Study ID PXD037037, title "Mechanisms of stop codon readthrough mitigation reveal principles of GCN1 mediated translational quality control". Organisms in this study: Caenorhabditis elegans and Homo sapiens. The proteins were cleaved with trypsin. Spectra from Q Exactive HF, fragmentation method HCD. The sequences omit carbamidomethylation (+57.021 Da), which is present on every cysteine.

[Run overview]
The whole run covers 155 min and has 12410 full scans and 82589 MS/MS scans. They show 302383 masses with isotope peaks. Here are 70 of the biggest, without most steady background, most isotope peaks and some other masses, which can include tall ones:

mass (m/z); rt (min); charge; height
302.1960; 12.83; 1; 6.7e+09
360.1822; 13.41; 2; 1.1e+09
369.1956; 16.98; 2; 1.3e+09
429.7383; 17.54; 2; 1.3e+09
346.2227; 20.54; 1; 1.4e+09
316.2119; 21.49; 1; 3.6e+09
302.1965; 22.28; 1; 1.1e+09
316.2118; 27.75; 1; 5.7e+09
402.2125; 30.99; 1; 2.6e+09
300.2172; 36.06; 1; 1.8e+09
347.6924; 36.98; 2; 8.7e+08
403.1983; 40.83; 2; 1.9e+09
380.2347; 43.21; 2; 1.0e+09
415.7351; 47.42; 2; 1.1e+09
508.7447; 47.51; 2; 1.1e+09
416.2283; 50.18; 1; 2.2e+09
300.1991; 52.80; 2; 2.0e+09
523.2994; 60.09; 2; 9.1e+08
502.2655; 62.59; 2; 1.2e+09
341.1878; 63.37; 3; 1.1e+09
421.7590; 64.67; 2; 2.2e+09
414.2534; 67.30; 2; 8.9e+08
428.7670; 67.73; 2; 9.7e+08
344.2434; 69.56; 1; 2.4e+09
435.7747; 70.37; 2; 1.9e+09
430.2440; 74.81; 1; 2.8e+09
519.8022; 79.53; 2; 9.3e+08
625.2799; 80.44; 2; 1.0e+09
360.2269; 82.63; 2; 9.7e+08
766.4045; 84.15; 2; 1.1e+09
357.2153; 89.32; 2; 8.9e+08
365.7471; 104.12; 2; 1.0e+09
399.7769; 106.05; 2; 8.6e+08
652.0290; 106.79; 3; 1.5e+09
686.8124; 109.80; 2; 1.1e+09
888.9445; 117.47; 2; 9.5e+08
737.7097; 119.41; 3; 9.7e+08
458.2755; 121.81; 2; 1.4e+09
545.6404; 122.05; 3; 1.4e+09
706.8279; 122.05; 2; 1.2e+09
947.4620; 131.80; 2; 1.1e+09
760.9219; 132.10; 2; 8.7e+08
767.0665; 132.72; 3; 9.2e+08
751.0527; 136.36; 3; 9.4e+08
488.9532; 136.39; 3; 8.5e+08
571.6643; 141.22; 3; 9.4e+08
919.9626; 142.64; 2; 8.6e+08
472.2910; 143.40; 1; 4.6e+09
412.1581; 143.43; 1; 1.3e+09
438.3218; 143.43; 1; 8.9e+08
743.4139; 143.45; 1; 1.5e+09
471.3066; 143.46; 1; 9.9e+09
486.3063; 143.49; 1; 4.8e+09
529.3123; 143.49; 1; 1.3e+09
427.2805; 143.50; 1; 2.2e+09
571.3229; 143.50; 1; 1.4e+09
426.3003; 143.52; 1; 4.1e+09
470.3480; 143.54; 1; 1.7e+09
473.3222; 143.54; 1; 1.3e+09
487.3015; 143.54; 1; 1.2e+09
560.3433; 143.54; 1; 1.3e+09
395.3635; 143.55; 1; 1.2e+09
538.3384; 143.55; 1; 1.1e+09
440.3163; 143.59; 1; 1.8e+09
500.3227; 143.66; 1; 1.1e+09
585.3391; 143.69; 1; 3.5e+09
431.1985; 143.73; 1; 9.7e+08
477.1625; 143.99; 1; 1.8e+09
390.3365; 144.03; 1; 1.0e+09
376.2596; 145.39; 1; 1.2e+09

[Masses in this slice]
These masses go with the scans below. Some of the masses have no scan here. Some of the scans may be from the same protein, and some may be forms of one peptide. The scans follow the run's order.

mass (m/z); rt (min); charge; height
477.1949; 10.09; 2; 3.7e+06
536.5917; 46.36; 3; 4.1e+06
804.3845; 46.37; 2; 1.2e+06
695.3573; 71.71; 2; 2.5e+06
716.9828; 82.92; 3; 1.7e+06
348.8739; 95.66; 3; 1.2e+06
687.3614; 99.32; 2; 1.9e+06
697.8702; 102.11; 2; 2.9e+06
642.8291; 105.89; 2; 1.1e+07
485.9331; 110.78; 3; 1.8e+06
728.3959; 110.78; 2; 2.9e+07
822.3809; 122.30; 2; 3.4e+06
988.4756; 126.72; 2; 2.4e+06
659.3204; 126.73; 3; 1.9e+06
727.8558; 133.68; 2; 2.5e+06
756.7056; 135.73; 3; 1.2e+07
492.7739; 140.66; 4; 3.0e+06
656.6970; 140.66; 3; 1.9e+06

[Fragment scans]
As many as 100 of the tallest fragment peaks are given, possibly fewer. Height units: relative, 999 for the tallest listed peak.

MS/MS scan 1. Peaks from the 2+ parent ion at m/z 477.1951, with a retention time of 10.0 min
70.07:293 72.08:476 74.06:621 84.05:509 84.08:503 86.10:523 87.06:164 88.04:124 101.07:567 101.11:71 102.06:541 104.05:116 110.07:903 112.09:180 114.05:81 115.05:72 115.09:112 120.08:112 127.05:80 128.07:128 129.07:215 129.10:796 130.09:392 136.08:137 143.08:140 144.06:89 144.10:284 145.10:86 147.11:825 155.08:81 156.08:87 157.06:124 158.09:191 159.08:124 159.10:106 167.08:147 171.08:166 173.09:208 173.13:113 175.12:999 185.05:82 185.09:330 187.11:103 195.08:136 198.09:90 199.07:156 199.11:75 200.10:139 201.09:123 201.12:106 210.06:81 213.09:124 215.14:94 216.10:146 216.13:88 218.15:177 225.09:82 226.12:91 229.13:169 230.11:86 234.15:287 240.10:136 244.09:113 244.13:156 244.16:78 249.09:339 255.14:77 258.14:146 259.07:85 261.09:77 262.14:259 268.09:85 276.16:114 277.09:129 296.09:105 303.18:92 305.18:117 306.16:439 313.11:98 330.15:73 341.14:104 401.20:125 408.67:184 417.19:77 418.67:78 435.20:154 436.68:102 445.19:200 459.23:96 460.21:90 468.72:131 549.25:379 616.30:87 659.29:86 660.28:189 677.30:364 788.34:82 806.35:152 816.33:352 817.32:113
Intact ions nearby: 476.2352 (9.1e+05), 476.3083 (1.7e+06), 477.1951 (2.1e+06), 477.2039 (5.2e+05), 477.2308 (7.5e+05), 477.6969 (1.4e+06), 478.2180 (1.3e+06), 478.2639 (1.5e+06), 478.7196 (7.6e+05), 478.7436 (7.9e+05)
Interpreted peaks: 175.12 = y1 +R, 306.16 = y2 +M, 435.20 = y3 +E, 549.25 = y4 +N, 677.30 = y5 +Q, 806.35 = y6 +E, 277.09 = b2 +M[Oxidation]E, 158.09 = y1-17, 659.29 = y5-18, 660.28 = y5-17, 330.15 = y5-18^2, 788.34 = y6-18, 213.09 = b2-64, 259.07 = b2-18, 341.14 = b3-64, 249.09 = a2, 445.19 = p-64^2, 84.05 = immonium E-18, 87.06 = immonium N, 101.07 = immonium Q, 102.06 = immonium E, 104.05 = immonium M, 112.09 = immonium R-17
Top hit: M[Oxidation]EQNEMR
Probability: 0.98
From: Rab8 (rab-8, G5EFC1)

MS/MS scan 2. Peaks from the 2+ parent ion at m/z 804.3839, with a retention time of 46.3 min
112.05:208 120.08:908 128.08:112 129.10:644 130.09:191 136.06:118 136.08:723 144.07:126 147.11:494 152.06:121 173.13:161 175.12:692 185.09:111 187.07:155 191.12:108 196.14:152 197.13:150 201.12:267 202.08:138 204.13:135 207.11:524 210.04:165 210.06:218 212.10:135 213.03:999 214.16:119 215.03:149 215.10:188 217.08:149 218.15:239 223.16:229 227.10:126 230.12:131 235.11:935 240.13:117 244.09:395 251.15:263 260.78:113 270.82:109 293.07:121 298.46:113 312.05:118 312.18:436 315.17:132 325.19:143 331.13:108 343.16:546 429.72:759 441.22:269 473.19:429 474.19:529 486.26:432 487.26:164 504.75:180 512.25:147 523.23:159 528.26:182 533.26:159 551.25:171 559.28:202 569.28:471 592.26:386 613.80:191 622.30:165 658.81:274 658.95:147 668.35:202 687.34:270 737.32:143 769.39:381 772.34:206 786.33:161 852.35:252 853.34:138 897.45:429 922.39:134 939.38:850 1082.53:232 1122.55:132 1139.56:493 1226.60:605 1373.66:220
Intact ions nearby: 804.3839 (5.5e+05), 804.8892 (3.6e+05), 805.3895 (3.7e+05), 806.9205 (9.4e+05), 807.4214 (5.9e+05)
Interpreted peaks: 175.12 = y1 +R, 312.18 = y2 +H, 441.22 = y3 +E, 569.28 = y4 +Q, 668.35 = y5 +V, 769.39 = y6 +T, 897.45 = y7 +Q, 1082.53 = y9 +GQ, 1139.56 = y10 +G, 1226.60 = y11 +S, 613.80 = y11^2, 1373.66 = y12 +F, 687.34 = y12^2, 235.11 = b2 +YA, 504.75 = y8-17^2, 533.26 = y9-17^2, 1122.55 = y10-17, 922.39 = b9-18, 207.11 = a2, 202.08 = int. SGG, 120.08 = immonium F, 136.08 = immonium Y
Top hit: YAFSGGQQTVQEHR
Probability: 0.99
From: Tryptophan--tRNA ligase, cytoplasmic (wars-1, G5EDY2)

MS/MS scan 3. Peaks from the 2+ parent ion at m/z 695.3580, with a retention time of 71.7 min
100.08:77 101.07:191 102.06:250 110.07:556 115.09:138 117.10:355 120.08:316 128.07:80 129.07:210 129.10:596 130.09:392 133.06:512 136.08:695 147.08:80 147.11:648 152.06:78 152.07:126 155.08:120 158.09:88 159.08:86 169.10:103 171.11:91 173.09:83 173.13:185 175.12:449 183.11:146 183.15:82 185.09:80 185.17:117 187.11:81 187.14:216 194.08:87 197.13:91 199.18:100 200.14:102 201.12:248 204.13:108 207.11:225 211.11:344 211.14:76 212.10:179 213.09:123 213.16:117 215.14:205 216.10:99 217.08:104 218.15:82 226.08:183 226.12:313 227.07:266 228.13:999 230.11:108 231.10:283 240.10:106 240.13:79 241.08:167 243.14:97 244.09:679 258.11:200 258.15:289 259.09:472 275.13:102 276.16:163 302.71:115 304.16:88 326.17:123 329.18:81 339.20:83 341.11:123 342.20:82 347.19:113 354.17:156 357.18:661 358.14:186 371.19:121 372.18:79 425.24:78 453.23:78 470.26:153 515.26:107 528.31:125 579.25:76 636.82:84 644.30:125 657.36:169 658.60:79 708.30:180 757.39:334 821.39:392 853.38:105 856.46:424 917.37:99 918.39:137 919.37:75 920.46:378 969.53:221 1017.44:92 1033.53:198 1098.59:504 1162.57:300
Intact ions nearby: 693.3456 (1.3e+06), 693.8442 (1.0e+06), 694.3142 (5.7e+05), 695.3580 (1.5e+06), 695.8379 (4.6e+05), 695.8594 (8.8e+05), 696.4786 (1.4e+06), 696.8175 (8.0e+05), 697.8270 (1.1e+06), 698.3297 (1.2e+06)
Interpreted peaks: 175.12 = y1 +R, 304.16 = y2 +E, 579.25 = y4 +M[Oxidation]Q, 708.30 = y5 +E, 821.39 = y6 +L, 920.46 = y7 +V, 1033.53 = y8 +I, 1162.57 = y9 +E, 228.13 = b2 +VQ, 357.18 = b3 +E, 470.26 = b4 +I, 158.09 = y1-17, 644.30 = y5-64, 757.39 = y6-64, 1098.59 = y9-64, 636.82 = y10-18^2, 211.11 = b2-17, 453.23 = b4-17, 200.14 = a2, 329.18 = a3, 342.20 = int. EIV, 371.19 = int. QEI, 101.07 = immonium Q, 102.06 = immonium E
Top hit: VQEIVLEM[Oxidation]QER
Probability: 0.99
From: Tryptophan--tRNA ligase, cytoplasmic (wars-1, G5EDY2)

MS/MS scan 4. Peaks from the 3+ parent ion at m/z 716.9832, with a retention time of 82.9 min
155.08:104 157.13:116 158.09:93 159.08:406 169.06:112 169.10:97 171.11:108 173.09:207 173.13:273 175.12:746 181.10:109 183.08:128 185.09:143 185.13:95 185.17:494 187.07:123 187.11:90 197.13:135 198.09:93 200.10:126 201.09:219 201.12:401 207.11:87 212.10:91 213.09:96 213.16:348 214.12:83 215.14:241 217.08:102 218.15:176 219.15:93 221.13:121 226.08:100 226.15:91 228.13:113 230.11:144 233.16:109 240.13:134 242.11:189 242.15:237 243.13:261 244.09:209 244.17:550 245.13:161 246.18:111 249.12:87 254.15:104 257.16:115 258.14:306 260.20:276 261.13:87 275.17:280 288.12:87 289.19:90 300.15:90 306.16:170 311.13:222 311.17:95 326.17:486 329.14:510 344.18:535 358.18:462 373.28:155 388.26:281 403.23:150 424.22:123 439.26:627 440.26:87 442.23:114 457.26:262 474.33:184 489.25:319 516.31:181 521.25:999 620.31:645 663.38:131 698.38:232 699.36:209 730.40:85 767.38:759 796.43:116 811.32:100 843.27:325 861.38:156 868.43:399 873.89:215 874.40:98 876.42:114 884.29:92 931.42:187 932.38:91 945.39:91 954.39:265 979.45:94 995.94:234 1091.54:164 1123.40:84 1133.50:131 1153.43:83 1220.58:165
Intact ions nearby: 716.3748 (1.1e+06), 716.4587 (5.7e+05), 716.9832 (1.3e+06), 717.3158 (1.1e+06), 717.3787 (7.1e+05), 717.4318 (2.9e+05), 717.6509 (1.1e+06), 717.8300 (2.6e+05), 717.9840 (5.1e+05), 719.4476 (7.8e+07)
Interpreted peaks: no assignments
Top hit: no reliable match

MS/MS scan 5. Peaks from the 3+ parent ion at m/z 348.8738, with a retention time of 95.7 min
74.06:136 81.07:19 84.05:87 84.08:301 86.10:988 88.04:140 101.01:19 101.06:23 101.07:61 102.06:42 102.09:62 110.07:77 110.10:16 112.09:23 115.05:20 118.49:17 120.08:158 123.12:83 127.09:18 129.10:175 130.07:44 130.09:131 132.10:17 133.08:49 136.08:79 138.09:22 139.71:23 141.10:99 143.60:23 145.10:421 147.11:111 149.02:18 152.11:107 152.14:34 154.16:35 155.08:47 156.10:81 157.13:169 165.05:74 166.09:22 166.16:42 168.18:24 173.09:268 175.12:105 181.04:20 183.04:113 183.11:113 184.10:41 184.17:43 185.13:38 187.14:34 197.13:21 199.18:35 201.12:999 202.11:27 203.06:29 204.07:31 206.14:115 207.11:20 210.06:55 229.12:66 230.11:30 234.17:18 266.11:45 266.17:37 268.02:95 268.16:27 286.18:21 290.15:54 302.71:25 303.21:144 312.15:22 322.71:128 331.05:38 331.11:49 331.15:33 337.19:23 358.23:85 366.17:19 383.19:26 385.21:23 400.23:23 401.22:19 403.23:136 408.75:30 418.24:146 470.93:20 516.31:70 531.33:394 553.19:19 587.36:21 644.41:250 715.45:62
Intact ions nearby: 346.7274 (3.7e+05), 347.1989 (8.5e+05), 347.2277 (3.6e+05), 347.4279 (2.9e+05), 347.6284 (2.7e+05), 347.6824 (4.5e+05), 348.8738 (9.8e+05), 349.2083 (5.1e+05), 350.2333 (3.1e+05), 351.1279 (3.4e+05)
Interpreted peaks: 147.11 = y1 +K, 74.06 = y1^2, 303.21 = y2 +R, 152.11 = y2^2, 418.24 = y3 +D, 531.33 = y4 +L, 266.17 = y4^2, 644.41 = y5 +I, 322.71 = y5^2, 715.45 = y6 +A, 358.23 = y6^2, 408.75 = y7^2 +T, 229.12 = b2 +DL, 129.10 = y1-18, 130.09 = y1-17, 143.60 = y2-17^2, 400.23 = y3-18, 401.22 = y3-17, 312.15 = b3-18, 383.19 = b4-18, 88.04 = a1, 201.12 = a2, 145.10 = int. TA-28, 155.08 = int. TA-18, 157.13 = int. AI-28, 173.09 = int. TA, 185.13 = int. AI, 84.08 = immonium K-17, 86.10 = immonium L/I, 112.09 = immonium R-17
Top hit: DLTAILDRK
Probability: 0.99
From: Tryptophan--tRNA ligase, cytoplasmic (wars-1, G5EDY2)

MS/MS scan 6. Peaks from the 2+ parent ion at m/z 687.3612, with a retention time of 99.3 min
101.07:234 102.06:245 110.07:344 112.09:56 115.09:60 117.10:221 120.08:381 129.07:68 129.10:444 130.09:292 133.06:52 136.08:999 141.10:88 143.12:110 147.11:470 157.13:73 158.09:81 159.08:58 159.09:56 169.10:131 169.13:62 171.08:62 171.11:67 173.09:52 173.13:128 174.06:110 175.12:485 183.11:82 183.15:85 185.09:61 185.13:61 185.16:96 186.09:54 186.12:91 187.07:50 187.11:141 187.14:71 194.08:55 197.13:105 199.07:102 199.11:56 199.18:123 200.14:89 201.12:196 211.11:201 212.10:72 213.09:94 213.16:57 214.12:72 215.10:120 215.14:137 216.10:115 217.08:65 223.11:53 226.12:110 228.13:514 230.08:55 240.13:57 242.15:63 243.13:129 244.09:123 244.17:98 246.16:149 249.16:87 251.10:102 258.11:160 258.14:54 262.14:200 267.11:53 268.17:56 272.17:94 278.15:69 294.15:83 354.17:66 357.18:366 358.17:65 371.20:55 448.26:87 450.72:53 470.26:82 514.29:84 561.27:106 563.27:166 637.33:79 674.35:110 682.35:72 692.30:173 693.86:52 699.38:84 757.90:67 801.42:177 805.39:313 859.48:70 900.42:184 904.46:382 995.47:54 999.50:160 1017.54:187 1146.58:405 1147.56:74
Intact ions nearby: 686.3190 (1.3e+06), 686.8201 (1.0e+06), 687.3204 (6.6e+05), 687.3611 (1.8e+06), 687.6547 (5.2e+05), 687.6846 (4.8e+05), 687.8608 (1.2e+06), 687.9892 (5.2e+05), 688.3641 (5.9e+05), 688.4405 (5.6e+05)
Relative to scan 3, this peptide measures about 15.99 Da lighter. Shared peaks include that scan's b2, b3, b4 and y1. Shifted by that mass: that scan's y4 to 563.27, y5 to 692.30, y6 to 805.39, y7 to 904.46, y8 to 1017.54.
Interpreted peaks: 175.12 = y1 +R, 563.27 = y4 +MQE, 692.30 = y5 +E, 805.39 = y6 +L, 904.46 = y7 +V, 1017.54 = y8 +I, 1146.58 = y9 +E, 228.13 = b2 +VQ, 357.18 = b3 +E, 470.26 = b4 +I, 158.09 = y1-17, 211.11 = b2-17, 200.14 = a2, 371.20 = int. QEI, 101.07 = immonium Q, 102.06 = immonium E, 112.09 = immonium R-17
Top hit: VQEIVLEMQER
Probability: 0.99
From: Tryptophan--tRNA ligase, cytoplasmic (wars-1, G5EDY2)

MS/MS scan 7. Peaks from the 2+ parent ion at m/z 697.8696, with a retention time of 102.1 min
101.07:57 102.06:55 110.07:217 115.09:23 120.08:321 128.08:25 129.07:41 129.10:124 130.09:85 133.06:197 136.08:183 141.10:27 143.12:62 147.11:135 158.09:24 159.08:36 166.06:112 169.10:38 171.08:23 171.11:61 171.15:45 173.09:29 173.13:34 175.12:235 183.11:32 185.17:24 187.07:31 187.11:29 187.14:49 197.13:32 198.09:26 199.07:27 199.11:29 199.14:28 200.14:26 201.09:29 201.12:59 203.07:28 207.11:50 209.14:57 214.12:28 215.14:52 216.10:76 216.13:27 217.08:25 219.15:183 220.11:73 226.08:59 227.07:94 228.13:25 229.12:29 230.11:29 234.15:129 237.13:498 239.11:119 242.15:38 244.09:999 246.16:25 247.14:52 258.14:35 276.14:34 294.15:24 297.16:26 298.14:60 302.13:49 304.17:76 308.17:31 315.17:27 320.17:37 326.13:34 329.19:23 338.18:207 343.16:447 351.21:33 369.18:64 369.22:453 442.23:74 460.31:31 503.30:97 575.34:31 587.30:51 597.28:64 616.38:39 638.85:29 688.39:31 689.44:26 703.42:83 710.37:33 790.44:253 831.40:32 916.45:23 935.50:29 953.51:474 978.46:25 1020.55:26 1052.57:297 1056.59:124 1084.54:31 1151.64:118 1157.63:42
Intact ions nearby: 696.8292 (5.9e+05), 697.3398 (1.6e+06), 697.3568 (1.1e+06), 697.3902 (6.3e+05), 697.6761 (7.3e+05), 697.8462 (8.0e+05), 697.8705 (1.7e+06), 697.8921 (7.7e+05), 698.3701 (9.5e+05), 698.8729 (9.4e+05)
Interpreted peaks: 175.12 = y1 +R, 503.30 = y5, 616.38 = y6 +I, 703.42 = y7 +S, 790.44 = y8 +S, 953.51 = y9 +Y, 1052.57 = y10 +V, 1151.64 = y11 +V, 244.09 = b2 +DQ, 343.16 = b3 +V, 442.23 = b4 +V, 158.09 = y1-17, 935.50 = y9-18, 226.08 = b2-18, 227.07 = b2-17, 326.13 = b3-17, 216.10 = a2, 315.17 = a3, 143.12 = int. IG-28, 159.08 = int. SA, 171.11 = int. IG, 171.15 = int. VV-28, 173.13 = int. SI-28, 183.11 = int. SI-18, 199.14 = int. VV, 200.14 = int. QV-28, 201.12 = int. SI, 228.13 = int. QV, 258.14 = int. SIG, 101.07 = immonium Q, 136.08 = immonium Y
Top hit: DQVVYSSIGSAIR
Probability: 0.99
From: Ground-like domain-containing protein (CELE_R02D5.3, Q21635)
Probably mixed in: VHTPAEAIDLISK (2+), giving 147.11 = y1, 234.15 = y2, 237.13 = b2, 338.18 = b3, 460.31 = y4, 575.34 = y5, 1056.59 = y10

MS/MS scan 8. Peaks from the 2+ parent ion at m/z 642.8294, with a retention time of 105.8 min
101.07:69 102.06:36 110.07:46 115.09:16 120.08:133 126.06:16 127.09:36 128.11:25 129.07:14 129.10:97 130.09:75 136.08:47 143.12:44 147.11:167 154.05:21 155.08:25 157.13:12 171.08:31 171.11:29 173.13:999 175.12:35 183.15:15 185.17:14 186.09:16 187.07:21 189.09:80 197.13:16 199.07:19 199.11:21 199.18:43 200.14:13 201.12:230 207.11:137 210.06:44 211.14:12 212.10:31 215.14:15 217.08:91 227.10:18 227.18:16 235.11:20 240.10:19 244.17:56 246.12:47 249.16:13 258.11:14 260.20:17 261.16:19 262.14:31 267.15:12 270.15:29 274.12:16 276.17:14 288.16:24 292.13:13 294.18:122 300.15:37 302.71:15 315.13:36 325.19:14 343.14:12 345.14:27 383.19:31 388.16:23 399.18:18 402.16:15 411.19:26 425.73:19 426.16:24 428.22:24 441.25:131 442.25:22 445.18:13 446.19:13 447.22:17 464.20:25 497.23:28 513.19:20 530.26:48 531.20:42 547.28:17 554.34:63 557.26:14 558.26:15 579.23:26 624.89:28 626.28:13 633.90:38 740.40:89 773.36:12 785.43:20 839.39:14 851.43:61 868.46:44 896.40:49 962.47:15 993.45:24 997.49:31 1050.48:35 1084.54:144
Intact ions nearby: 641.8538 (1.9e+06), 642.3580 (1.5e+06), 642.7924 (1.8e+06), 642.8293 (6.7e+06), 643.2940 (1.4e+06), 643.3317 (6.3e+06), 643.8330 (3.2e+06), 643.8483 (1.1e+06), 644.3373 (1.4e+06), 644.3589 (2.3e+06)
Interpreted peaks: 147.11 = y1 +K, 294.18 = y2 +F, 441.25 = y3 +F, 554.34 = y4 +I, 740.40 = y6 +GE, 868.46 = y7 +Q, 997.49 = y8 +E, 1084.54 = y9 +S, 201.12 = b2 +SI, 288.16 = b3 +S, 129.10 = y1-18, 130.09 = y1-17, 276.17 = y2-18, 851.43 = y7-17, 425.73 = y7-18^2, 270.15 = b3-18, 399.18 = b4-18, 173.13 = a2, 186.09 = int. QG, 187.07 = int. GE, 189.09 = int. SE-28, 199.07 = int. SE-18, 217.08 = int. SE, 240.10 = int. EQ-18, 258.11 = int. EQ, 261.16 = int. IF, 300.15 = int. GEI, 315.13 = int. EQG, 345.14 = int. SEQ, 402.16 = int. SEQG, 428.22 = int. QGEI, 447.22 = int. GEIF, 101.07 = immonium Q, 102.06 = immonium E, 120.08 = immonium F
Top hit: SISEQGEIFFK
Probability: 0.99
From: Ground-like domain-containing protein (CELE_R02D5.3, Q21635)

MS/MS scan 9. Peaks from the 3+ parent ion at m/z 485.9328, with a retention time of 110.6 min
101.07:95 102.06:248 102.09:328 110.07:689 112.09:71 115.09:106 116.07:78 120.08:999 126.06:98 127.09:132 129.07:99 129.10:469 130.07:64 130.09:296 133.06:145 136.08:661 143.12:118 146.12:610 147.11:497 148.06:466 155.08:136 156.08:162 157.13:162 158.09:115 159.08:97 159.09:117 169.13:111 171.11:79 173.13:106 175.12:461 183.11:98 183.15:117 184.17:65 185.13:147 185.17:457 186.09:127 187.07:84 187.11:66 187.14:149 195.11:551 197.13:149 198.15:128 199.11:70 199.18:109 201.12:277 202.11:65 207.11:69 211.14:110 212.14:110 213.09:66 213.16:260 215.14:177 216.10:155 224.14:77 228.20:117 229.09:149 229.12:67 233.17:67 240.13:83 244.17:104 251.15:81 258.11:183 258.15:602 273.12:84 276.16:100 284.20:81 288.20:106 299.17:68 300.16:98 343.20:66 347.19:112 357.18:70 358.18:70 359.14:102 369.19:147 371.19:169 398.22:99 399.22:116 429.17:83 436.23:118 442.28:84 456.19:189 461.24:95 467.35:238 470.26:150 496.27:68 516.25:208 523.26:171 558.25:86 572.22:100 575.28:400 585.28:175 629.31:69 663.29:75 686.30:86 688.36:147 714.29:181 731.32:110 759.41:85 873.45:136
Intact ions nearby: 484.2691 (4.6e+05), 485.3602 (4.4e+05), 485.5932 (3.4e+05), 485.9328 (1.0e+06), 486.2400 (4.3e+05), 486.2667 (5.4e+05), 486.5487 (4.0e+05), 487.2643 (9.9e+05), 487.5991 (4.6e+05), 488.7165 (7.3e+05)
Interpreted peaks: 147.11 = y1 +K, 276.16 = y2 +E, 347.19 = y3 +A, 461.24 = y4 +N, 575.28 = y5 +N, 688.36 = y6 +I, 759.41 = y7 +A, 873.45 = y8 +N, 213.16 = b2 +VL, 284.20 = b3 +A, 399.22 = b4 +D, 470.26 = b5 +A, 129.10 = y1-18, 130.09 = y1-17, 258.15 = y2-18, 130.07 = y2-17^2, 558.25 = y5-17, 371.19 = y7-18^2, 185.17 = a2, 258.11 = int. ADA, 299.17 = int. ALN, 429.17 = int. NNAE, 102.06 = immonium E
Top hit: VLADALNAINNAEK
Probability: 0.99
From: Ribosomal Protein, Small subunit (rps-15a, O17218)

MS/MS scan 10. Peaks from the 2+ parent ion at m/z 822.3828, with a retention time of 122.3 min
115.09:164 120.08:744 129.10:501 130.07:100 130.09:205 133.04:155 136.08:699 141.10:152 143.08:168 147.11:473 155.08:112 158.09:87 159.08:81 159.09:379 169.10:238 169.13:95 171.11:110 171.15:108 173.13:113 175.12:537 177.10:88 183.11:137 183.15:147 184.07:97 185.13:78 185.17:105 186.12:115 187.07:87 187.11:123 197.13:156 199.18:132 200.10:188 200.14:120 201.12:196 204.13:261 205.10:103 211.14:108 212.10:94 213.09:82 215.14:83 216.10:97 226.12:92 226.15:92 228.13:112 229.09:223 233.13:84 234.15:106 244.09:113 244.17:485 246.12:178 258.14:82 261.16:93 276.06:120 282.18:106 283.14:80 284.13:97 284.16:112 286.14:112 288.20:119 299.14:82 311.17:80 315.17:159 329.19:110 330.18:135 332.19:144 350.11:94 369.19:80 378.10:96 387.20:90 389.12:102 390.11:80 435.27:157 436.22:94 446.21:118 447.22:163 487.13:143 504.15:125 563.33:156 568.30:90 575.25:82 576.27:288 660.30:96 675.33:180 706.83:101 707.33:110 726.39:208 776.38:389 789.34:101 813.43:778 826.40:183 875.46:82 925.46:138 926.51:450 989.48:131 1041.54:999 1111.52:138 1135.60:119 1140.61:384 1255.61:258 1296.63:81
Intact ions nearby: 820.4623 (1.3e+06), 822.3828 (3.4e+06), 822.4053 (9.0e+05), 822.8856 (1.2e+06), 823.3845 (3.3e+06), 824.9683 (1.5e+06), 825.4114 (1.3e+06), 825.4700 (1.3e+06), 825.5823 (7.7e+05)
Interpreted peaks: 175.12 = y1 +R, 288.20 = y2 +L, 435.27 = y3 +F, 563.33 = y4 +Q, 726.39 = y5 +Y, 813.43 = y6 +S, 926.51 = y7 +I, 1041.54 = y8 +D, 1140.61 = y9 +V, 229.09 = b3 +GGN, 389.12 = b4 +C, 504.15 = b5 +D, 158.09 = y1-17, 487.13 = b5-17, 390.11 = int. NCD, 120.08 = immonium F, 133.04 = immonium C(cam), 136.08 = immonium Y
Top hit: GGNCDVDISYQFLR
Probability: 0.99
From: Tryptophan--tRNA ligase, cytoplasmic (wars-1, G5EDY2)
Probably mixed in: LSWM[Oxidation]DAVSVENYSK (2+), giving 147.11 = y1, 201.12 = b2, 234.15 = y2, 387.20 = b3, 826.40 = y7, 925.46 = y8, 1111.52 = y10

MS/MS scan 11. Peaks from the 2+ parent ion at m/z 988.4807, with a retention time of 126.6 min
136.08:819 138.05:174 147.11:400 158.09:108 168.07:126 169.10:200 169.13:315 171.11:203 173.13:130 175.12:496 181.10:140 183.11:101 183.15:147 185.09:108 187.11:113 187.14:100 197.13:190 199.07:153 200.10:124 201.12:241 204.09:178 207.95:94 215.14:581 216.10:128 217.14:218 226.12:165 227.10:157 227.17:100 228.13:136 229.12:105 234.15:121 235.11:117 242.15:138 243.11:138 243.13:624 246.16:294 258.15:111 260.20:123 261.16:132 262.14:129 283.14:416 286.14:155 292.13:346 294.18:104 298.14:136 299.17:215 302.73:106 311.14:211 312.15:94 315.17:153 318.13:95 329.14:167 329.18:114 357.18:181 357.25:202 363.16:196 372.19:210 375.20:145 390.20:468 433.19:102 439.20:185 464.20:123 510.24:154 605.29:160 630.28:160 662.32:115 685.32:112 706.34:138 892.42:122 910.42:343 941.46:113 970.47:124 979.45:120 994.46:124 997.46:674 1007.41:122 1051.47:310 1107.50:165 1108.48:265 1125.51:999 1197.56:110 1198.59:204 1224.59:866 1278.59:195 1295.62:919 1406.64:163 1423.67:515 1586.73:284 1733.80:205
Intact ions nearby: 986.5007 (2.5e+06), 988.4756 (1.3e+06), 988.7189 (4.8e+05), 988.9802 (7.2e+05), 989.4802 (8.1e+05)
Interpreted peaks: 175.12 = y1 +R, 246.16 = y2 +A, 375.20 = y3 +E, 605.29 = y5 +TE, 706.34 = y6 +T, 910.42 = y8 +GF, 997.46 = y9 +S, 1125.51 = y10 +Q, 1224.59 = y11 +V, 1295.62 = y12 +A, 1423.67 = y13 +Q, 1586.73 = y14 +Y, 1733.80 = y15 +F, 243.13 = b2 +EI, 390.20 = b3 +F, 158.09 = y1-17, 892.42 = y8-18, 979.45 = y9-18, 1107.50 = y10-18, 1108.48 = y10-17, 1278.59 = y12-17, 1406.64 = y13-17, 372.19 = b3-18, 215.14 = a2, 171.11 = int. AV, 200.10 = int. QA, 216.10 = int. QS, 228.13 = int. VQ, 261.16 = int. IF, 283.14 = int. FY-28, 292.13 = int. YQ, 299.17 = int. QAV, 311.14 = int. FY, 315.17 = int. VQS, 363.16 = int. YQA, 439.20 = int. FYQ, 510.24 = int. FYQA, 136.08 = immonium Y
Top hit: EIFYQAVQSGFTTEEAR
Probability: 0.99
From: Small ribosomal subunit protein mS31 (mrps-31, Q09261)

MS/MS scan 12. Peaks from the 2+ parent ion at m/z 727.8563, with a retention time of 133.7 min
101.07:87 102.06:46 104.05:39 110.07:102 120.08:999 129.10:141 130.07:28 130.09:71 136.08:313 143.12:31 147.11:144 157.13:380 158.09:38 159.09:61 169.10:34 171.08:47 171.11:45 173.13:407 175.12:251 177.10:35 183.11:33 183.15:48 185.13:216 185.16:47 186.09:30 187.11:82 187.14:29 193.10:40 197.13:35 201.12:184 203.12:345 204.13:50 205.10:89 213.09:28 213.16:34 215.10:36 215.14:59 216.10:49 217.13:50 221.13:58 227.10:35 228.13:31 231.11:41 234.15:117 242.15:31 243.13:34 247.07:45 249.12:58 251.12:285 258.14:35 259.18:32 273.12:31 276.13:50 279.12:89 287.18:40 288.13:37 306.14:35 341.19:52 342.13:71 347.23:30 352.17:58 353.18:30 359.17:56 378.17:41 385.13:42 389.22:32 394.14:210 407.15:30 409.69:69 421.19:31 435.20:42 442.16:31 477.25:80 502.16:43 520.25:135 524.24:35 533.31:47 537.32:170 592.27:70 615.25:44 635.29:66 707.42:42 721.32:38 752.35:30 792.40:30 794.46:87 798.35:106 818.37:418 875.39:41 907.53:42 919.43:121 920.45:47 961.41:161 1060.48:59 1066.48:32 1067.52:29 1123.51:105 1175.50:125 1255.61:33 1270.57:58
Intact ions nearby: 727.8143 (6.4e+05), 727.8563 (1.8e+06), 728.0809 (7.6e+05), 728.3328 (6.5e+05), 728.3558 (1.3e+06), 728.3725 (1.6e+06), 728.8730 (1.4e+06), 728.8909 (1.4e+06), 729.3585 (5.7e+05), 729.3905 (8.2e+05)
Interpreted peaks: 147.11 = y1 +K, 204.13 = y2 +G, 477.25 = y4 +CL, 592.27 = y5 +D, 721.32 = y6 +E, 818.37 = y7 +P, 409.69 = y7^2, 919.43 = y8 +T, 1066.48 = y9 +F, 1123.51 = y10 +G, 1270.57 = y11 +F, 185.13 = b2 +AI, 389.22 = b4 +FG, 129.10 = y1-18, 130.09 = y1-17, 187.11 = y2-17, 157.13 = a2, 288.13 = int. GFT-18, 306.14 = int. GFT, 342.13 = int. PED, 352.17 = int. FGF, 502.16 = int. PEDC, 615.25 = int. PEDCL, 102.06 = immonium E, 120.08 = immonium F
Top hit: AIFGFTPEDCLGK
Probability: 0.99
From: Tryptophan--tRNA ligase, cytoplasmic (wars-1, G5EDY2)

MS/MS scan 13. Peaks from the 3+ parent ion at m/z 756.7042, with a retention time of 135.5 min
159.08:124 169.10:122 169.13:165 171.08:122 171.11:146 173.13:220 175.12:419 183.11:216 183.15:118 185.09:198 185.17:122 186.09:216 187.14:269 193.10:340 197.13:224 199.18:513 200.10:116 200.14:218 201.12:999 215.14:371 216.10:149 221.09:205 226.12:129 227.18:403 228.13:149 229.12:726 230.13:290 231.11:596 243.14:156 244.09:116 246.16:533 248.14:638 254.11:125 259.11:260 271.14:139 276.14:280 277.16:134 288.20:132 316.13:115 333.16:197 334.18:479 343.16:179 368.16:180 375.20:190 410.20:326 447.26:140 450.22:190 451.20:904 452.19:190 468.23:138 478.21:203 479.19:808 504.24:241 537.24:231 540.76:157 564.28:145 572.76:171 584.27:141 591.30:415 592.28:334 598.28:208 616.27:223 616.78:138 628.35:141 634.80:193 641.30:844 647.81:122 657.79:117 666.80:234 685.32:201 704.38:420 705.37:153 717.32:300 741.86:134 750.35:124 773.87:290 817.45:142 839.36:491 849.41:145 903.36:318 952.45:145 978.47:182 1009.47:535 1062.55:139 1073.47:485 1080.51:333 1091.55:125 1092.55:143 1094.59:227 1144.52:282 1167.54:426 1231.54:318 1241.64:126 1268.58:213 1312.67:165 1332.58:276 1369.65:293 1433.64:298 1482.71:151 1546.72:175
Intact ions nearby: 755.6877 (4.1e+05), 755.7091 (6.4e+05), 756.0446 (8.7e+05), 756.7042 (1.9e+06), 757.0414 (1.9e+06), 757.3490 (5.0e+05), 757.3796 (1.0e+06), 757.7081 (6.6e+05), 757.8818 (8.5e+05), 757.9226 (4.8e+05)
Interpreted peaks: 175.12 = y1 +R, 246.16 = y2 +A, 375.20 = y3 +E, 504.24 = y4 +E, 641.30 = y5 +H, 903.36 = y7 +M[Oxidation]D, 1073.47 = y9 +GI, 537.24 = y9^2, 1144.52 = y10 +A, 572.76 = y10^2, 1231.54 = y11 +S, 616.27 = y11^2, 1332.58 = y12 +T, 666.80 = y12^2, 1433.64 = y13 +T, 717.32 = y13^2, 1546.72 = y14 +L, 773.87 = y14^2, 276.14 = b2 +QF, 333.16 = b3 +G, 839.36 = y7-64, 952.45 = y8-64, 1009.47 = y9-64, 1080.51 = y10-64, 540.76 = y10-64^2, 1167.54 = y11-64, 584.27 = y11-64^2, 1268.58 = y12-64, 634.80 = y12-64^2, 657.79 = y12-18^2, 685.32 = y13-64^2, 741.86 = y14-64^2, 259.11 = b2-17, 316.13 = b3-17, 478.21 = b4-18, 479.19 = b4-17, 591.30 = b5-18, 592.28 = b5-17, 704.38 = b6-18, 705.37 = b6-17, 248.14 = a2, 216.10 = int. SAG, 334.18 = int. GYL, 368.16 = int. FGY, 447.26 = int. GYLI
Top hit: QFGYLILTTSAGIM[Oxidation]DHEEAR
Probability: 0.99
From: Ribosomal Protein, Small subunit (rps-15a, O17218)

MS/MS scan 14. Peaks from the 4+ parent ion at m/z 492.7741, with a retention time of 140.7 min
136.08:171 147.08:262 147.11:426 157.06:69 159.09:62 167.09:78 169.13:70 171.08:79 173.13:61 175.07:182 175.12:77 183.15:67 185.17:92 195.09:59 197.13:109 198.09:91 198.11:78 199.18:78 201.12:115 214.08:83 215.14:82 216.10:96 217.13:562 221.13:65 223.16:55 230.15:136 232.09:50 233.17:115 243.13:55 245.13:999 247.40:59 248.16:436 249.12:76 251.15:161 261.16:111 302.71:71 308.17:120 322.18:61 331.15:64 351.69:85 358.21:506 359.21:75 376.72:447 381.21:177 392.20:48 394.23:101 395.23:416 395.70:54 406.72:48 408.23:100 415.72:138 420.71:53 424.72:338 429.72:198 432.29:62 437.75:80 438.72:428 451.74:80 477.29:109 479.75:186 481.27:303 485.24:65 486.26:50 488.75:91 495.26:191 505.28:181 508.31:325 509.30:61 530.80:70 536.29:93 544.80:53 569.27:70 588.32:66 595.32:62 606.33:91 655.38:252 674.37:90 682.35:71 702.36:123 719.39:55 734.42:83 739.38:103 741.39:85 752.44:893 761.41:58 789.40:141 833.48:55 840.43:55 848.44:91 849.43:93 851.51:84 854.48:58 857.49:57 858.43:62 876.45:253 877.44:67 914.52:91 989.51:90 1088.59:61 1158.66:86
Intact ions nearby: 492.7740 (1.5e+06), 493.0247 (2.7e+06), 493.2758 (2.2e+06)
Interpreted peaks: 147.11 = y1 +K, 248.16 = y2 +T, 395.23 = y3 +F, 508.31 = y4 +I, 655.38 = y5 +F, 752.44 = y6 +P, 376.72 = y6^2, 851.51 = y7 +V, 1158.66 = y10 +GHL, 833.48 = y15^2, 216.10 = b3 +GAS, 230.15 = y2-18, 734.42 = y6-18, 198.09 = b3-18, 849.43 = b10-18, 214.08 = int. SSG-18, 232.09 = int. SSG, 308.17 = int. HLG, 358.21 = int. PFI, 408.23 = int. FIF, 505.28 = int. PFIF, 606.33 = int. PFIFT
Top hit: GASSGSLHLGHLVPFIFTK
Probability: 0.99
From: Tryptophan--tRNA ligase, cytoplasmic (wars-1, G5EDY2)

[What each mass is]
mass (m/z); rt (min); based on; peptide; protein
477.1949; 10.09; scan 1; M[Oxidation]EQNEMR; rab-8
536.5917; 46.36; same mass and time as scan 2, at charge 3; YAFSGGQQTVQEHR; wars-1
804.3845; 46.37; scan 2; YAFSGGQQTVQEHR; wars-1
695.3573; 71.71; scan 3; VQEIVLEM[Oxidation]QER; wars-1
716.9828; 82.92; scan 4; unknown; -
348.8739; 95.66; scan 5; DLTAILDRK; wars-1
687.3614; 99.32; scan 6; VQEIVLEMQER; wars-1
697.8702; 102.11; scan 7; DQVVYSSIGSAIR; Ground-like domain-containing protein (Q21635)
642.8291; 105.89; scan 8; SISEQGEIFFK; Ground-like domain-containing protein (Q21635)
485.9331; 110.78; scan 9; VLADALNAINNAEK; rps-15a
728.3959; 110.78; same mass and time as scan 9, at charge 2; VLADALNAINNAEK; rps-15a
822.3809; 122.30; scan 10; GGNCDVDISYQFLR; wars-1
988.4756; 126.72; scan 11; EIFYQAVQSGFTTEEAR; mrps-31
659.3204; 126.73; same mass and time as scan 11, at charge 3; EIFYQAVQSGFTTEEAR; mrps-31
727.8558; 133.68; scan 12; AIFGFTPEDCLGK; wars-1
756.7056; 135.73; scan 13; QFGYLILTTSAGIM[Oxidation]DHEEAR; rps-15a
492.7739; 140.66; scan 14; GASSGSLHLGHLVPFIFTK; wars-1
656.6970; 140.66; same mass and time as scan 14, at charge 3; GASSGSLHLGHLVPFIFTK; wars-1

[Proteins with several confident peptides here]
- Scans 2, 3, 5, 6, 10, 12 and 14: 6 peptides of Tryptophan--tRNA ligase, cytoplasmic (wars-1, G5EDY2). These scans cover residues 91-99, 112-130, 212-224, 322-335, 338-351 and 385-395 of its 417 residues.
- Scans 7 and 8: 2 peptides of Ground-like domain-containing protein (CELE_R02D5.3, Q21635). These scans cover residues 152-164 and 172-182 of its 258 residues.
- Scans 9 and 13: 2 peptides of Ribosomal Protein, Small subunit (rps-15a, O17218). These scans cover residues 6-19 and 98-117 of its 130 residues.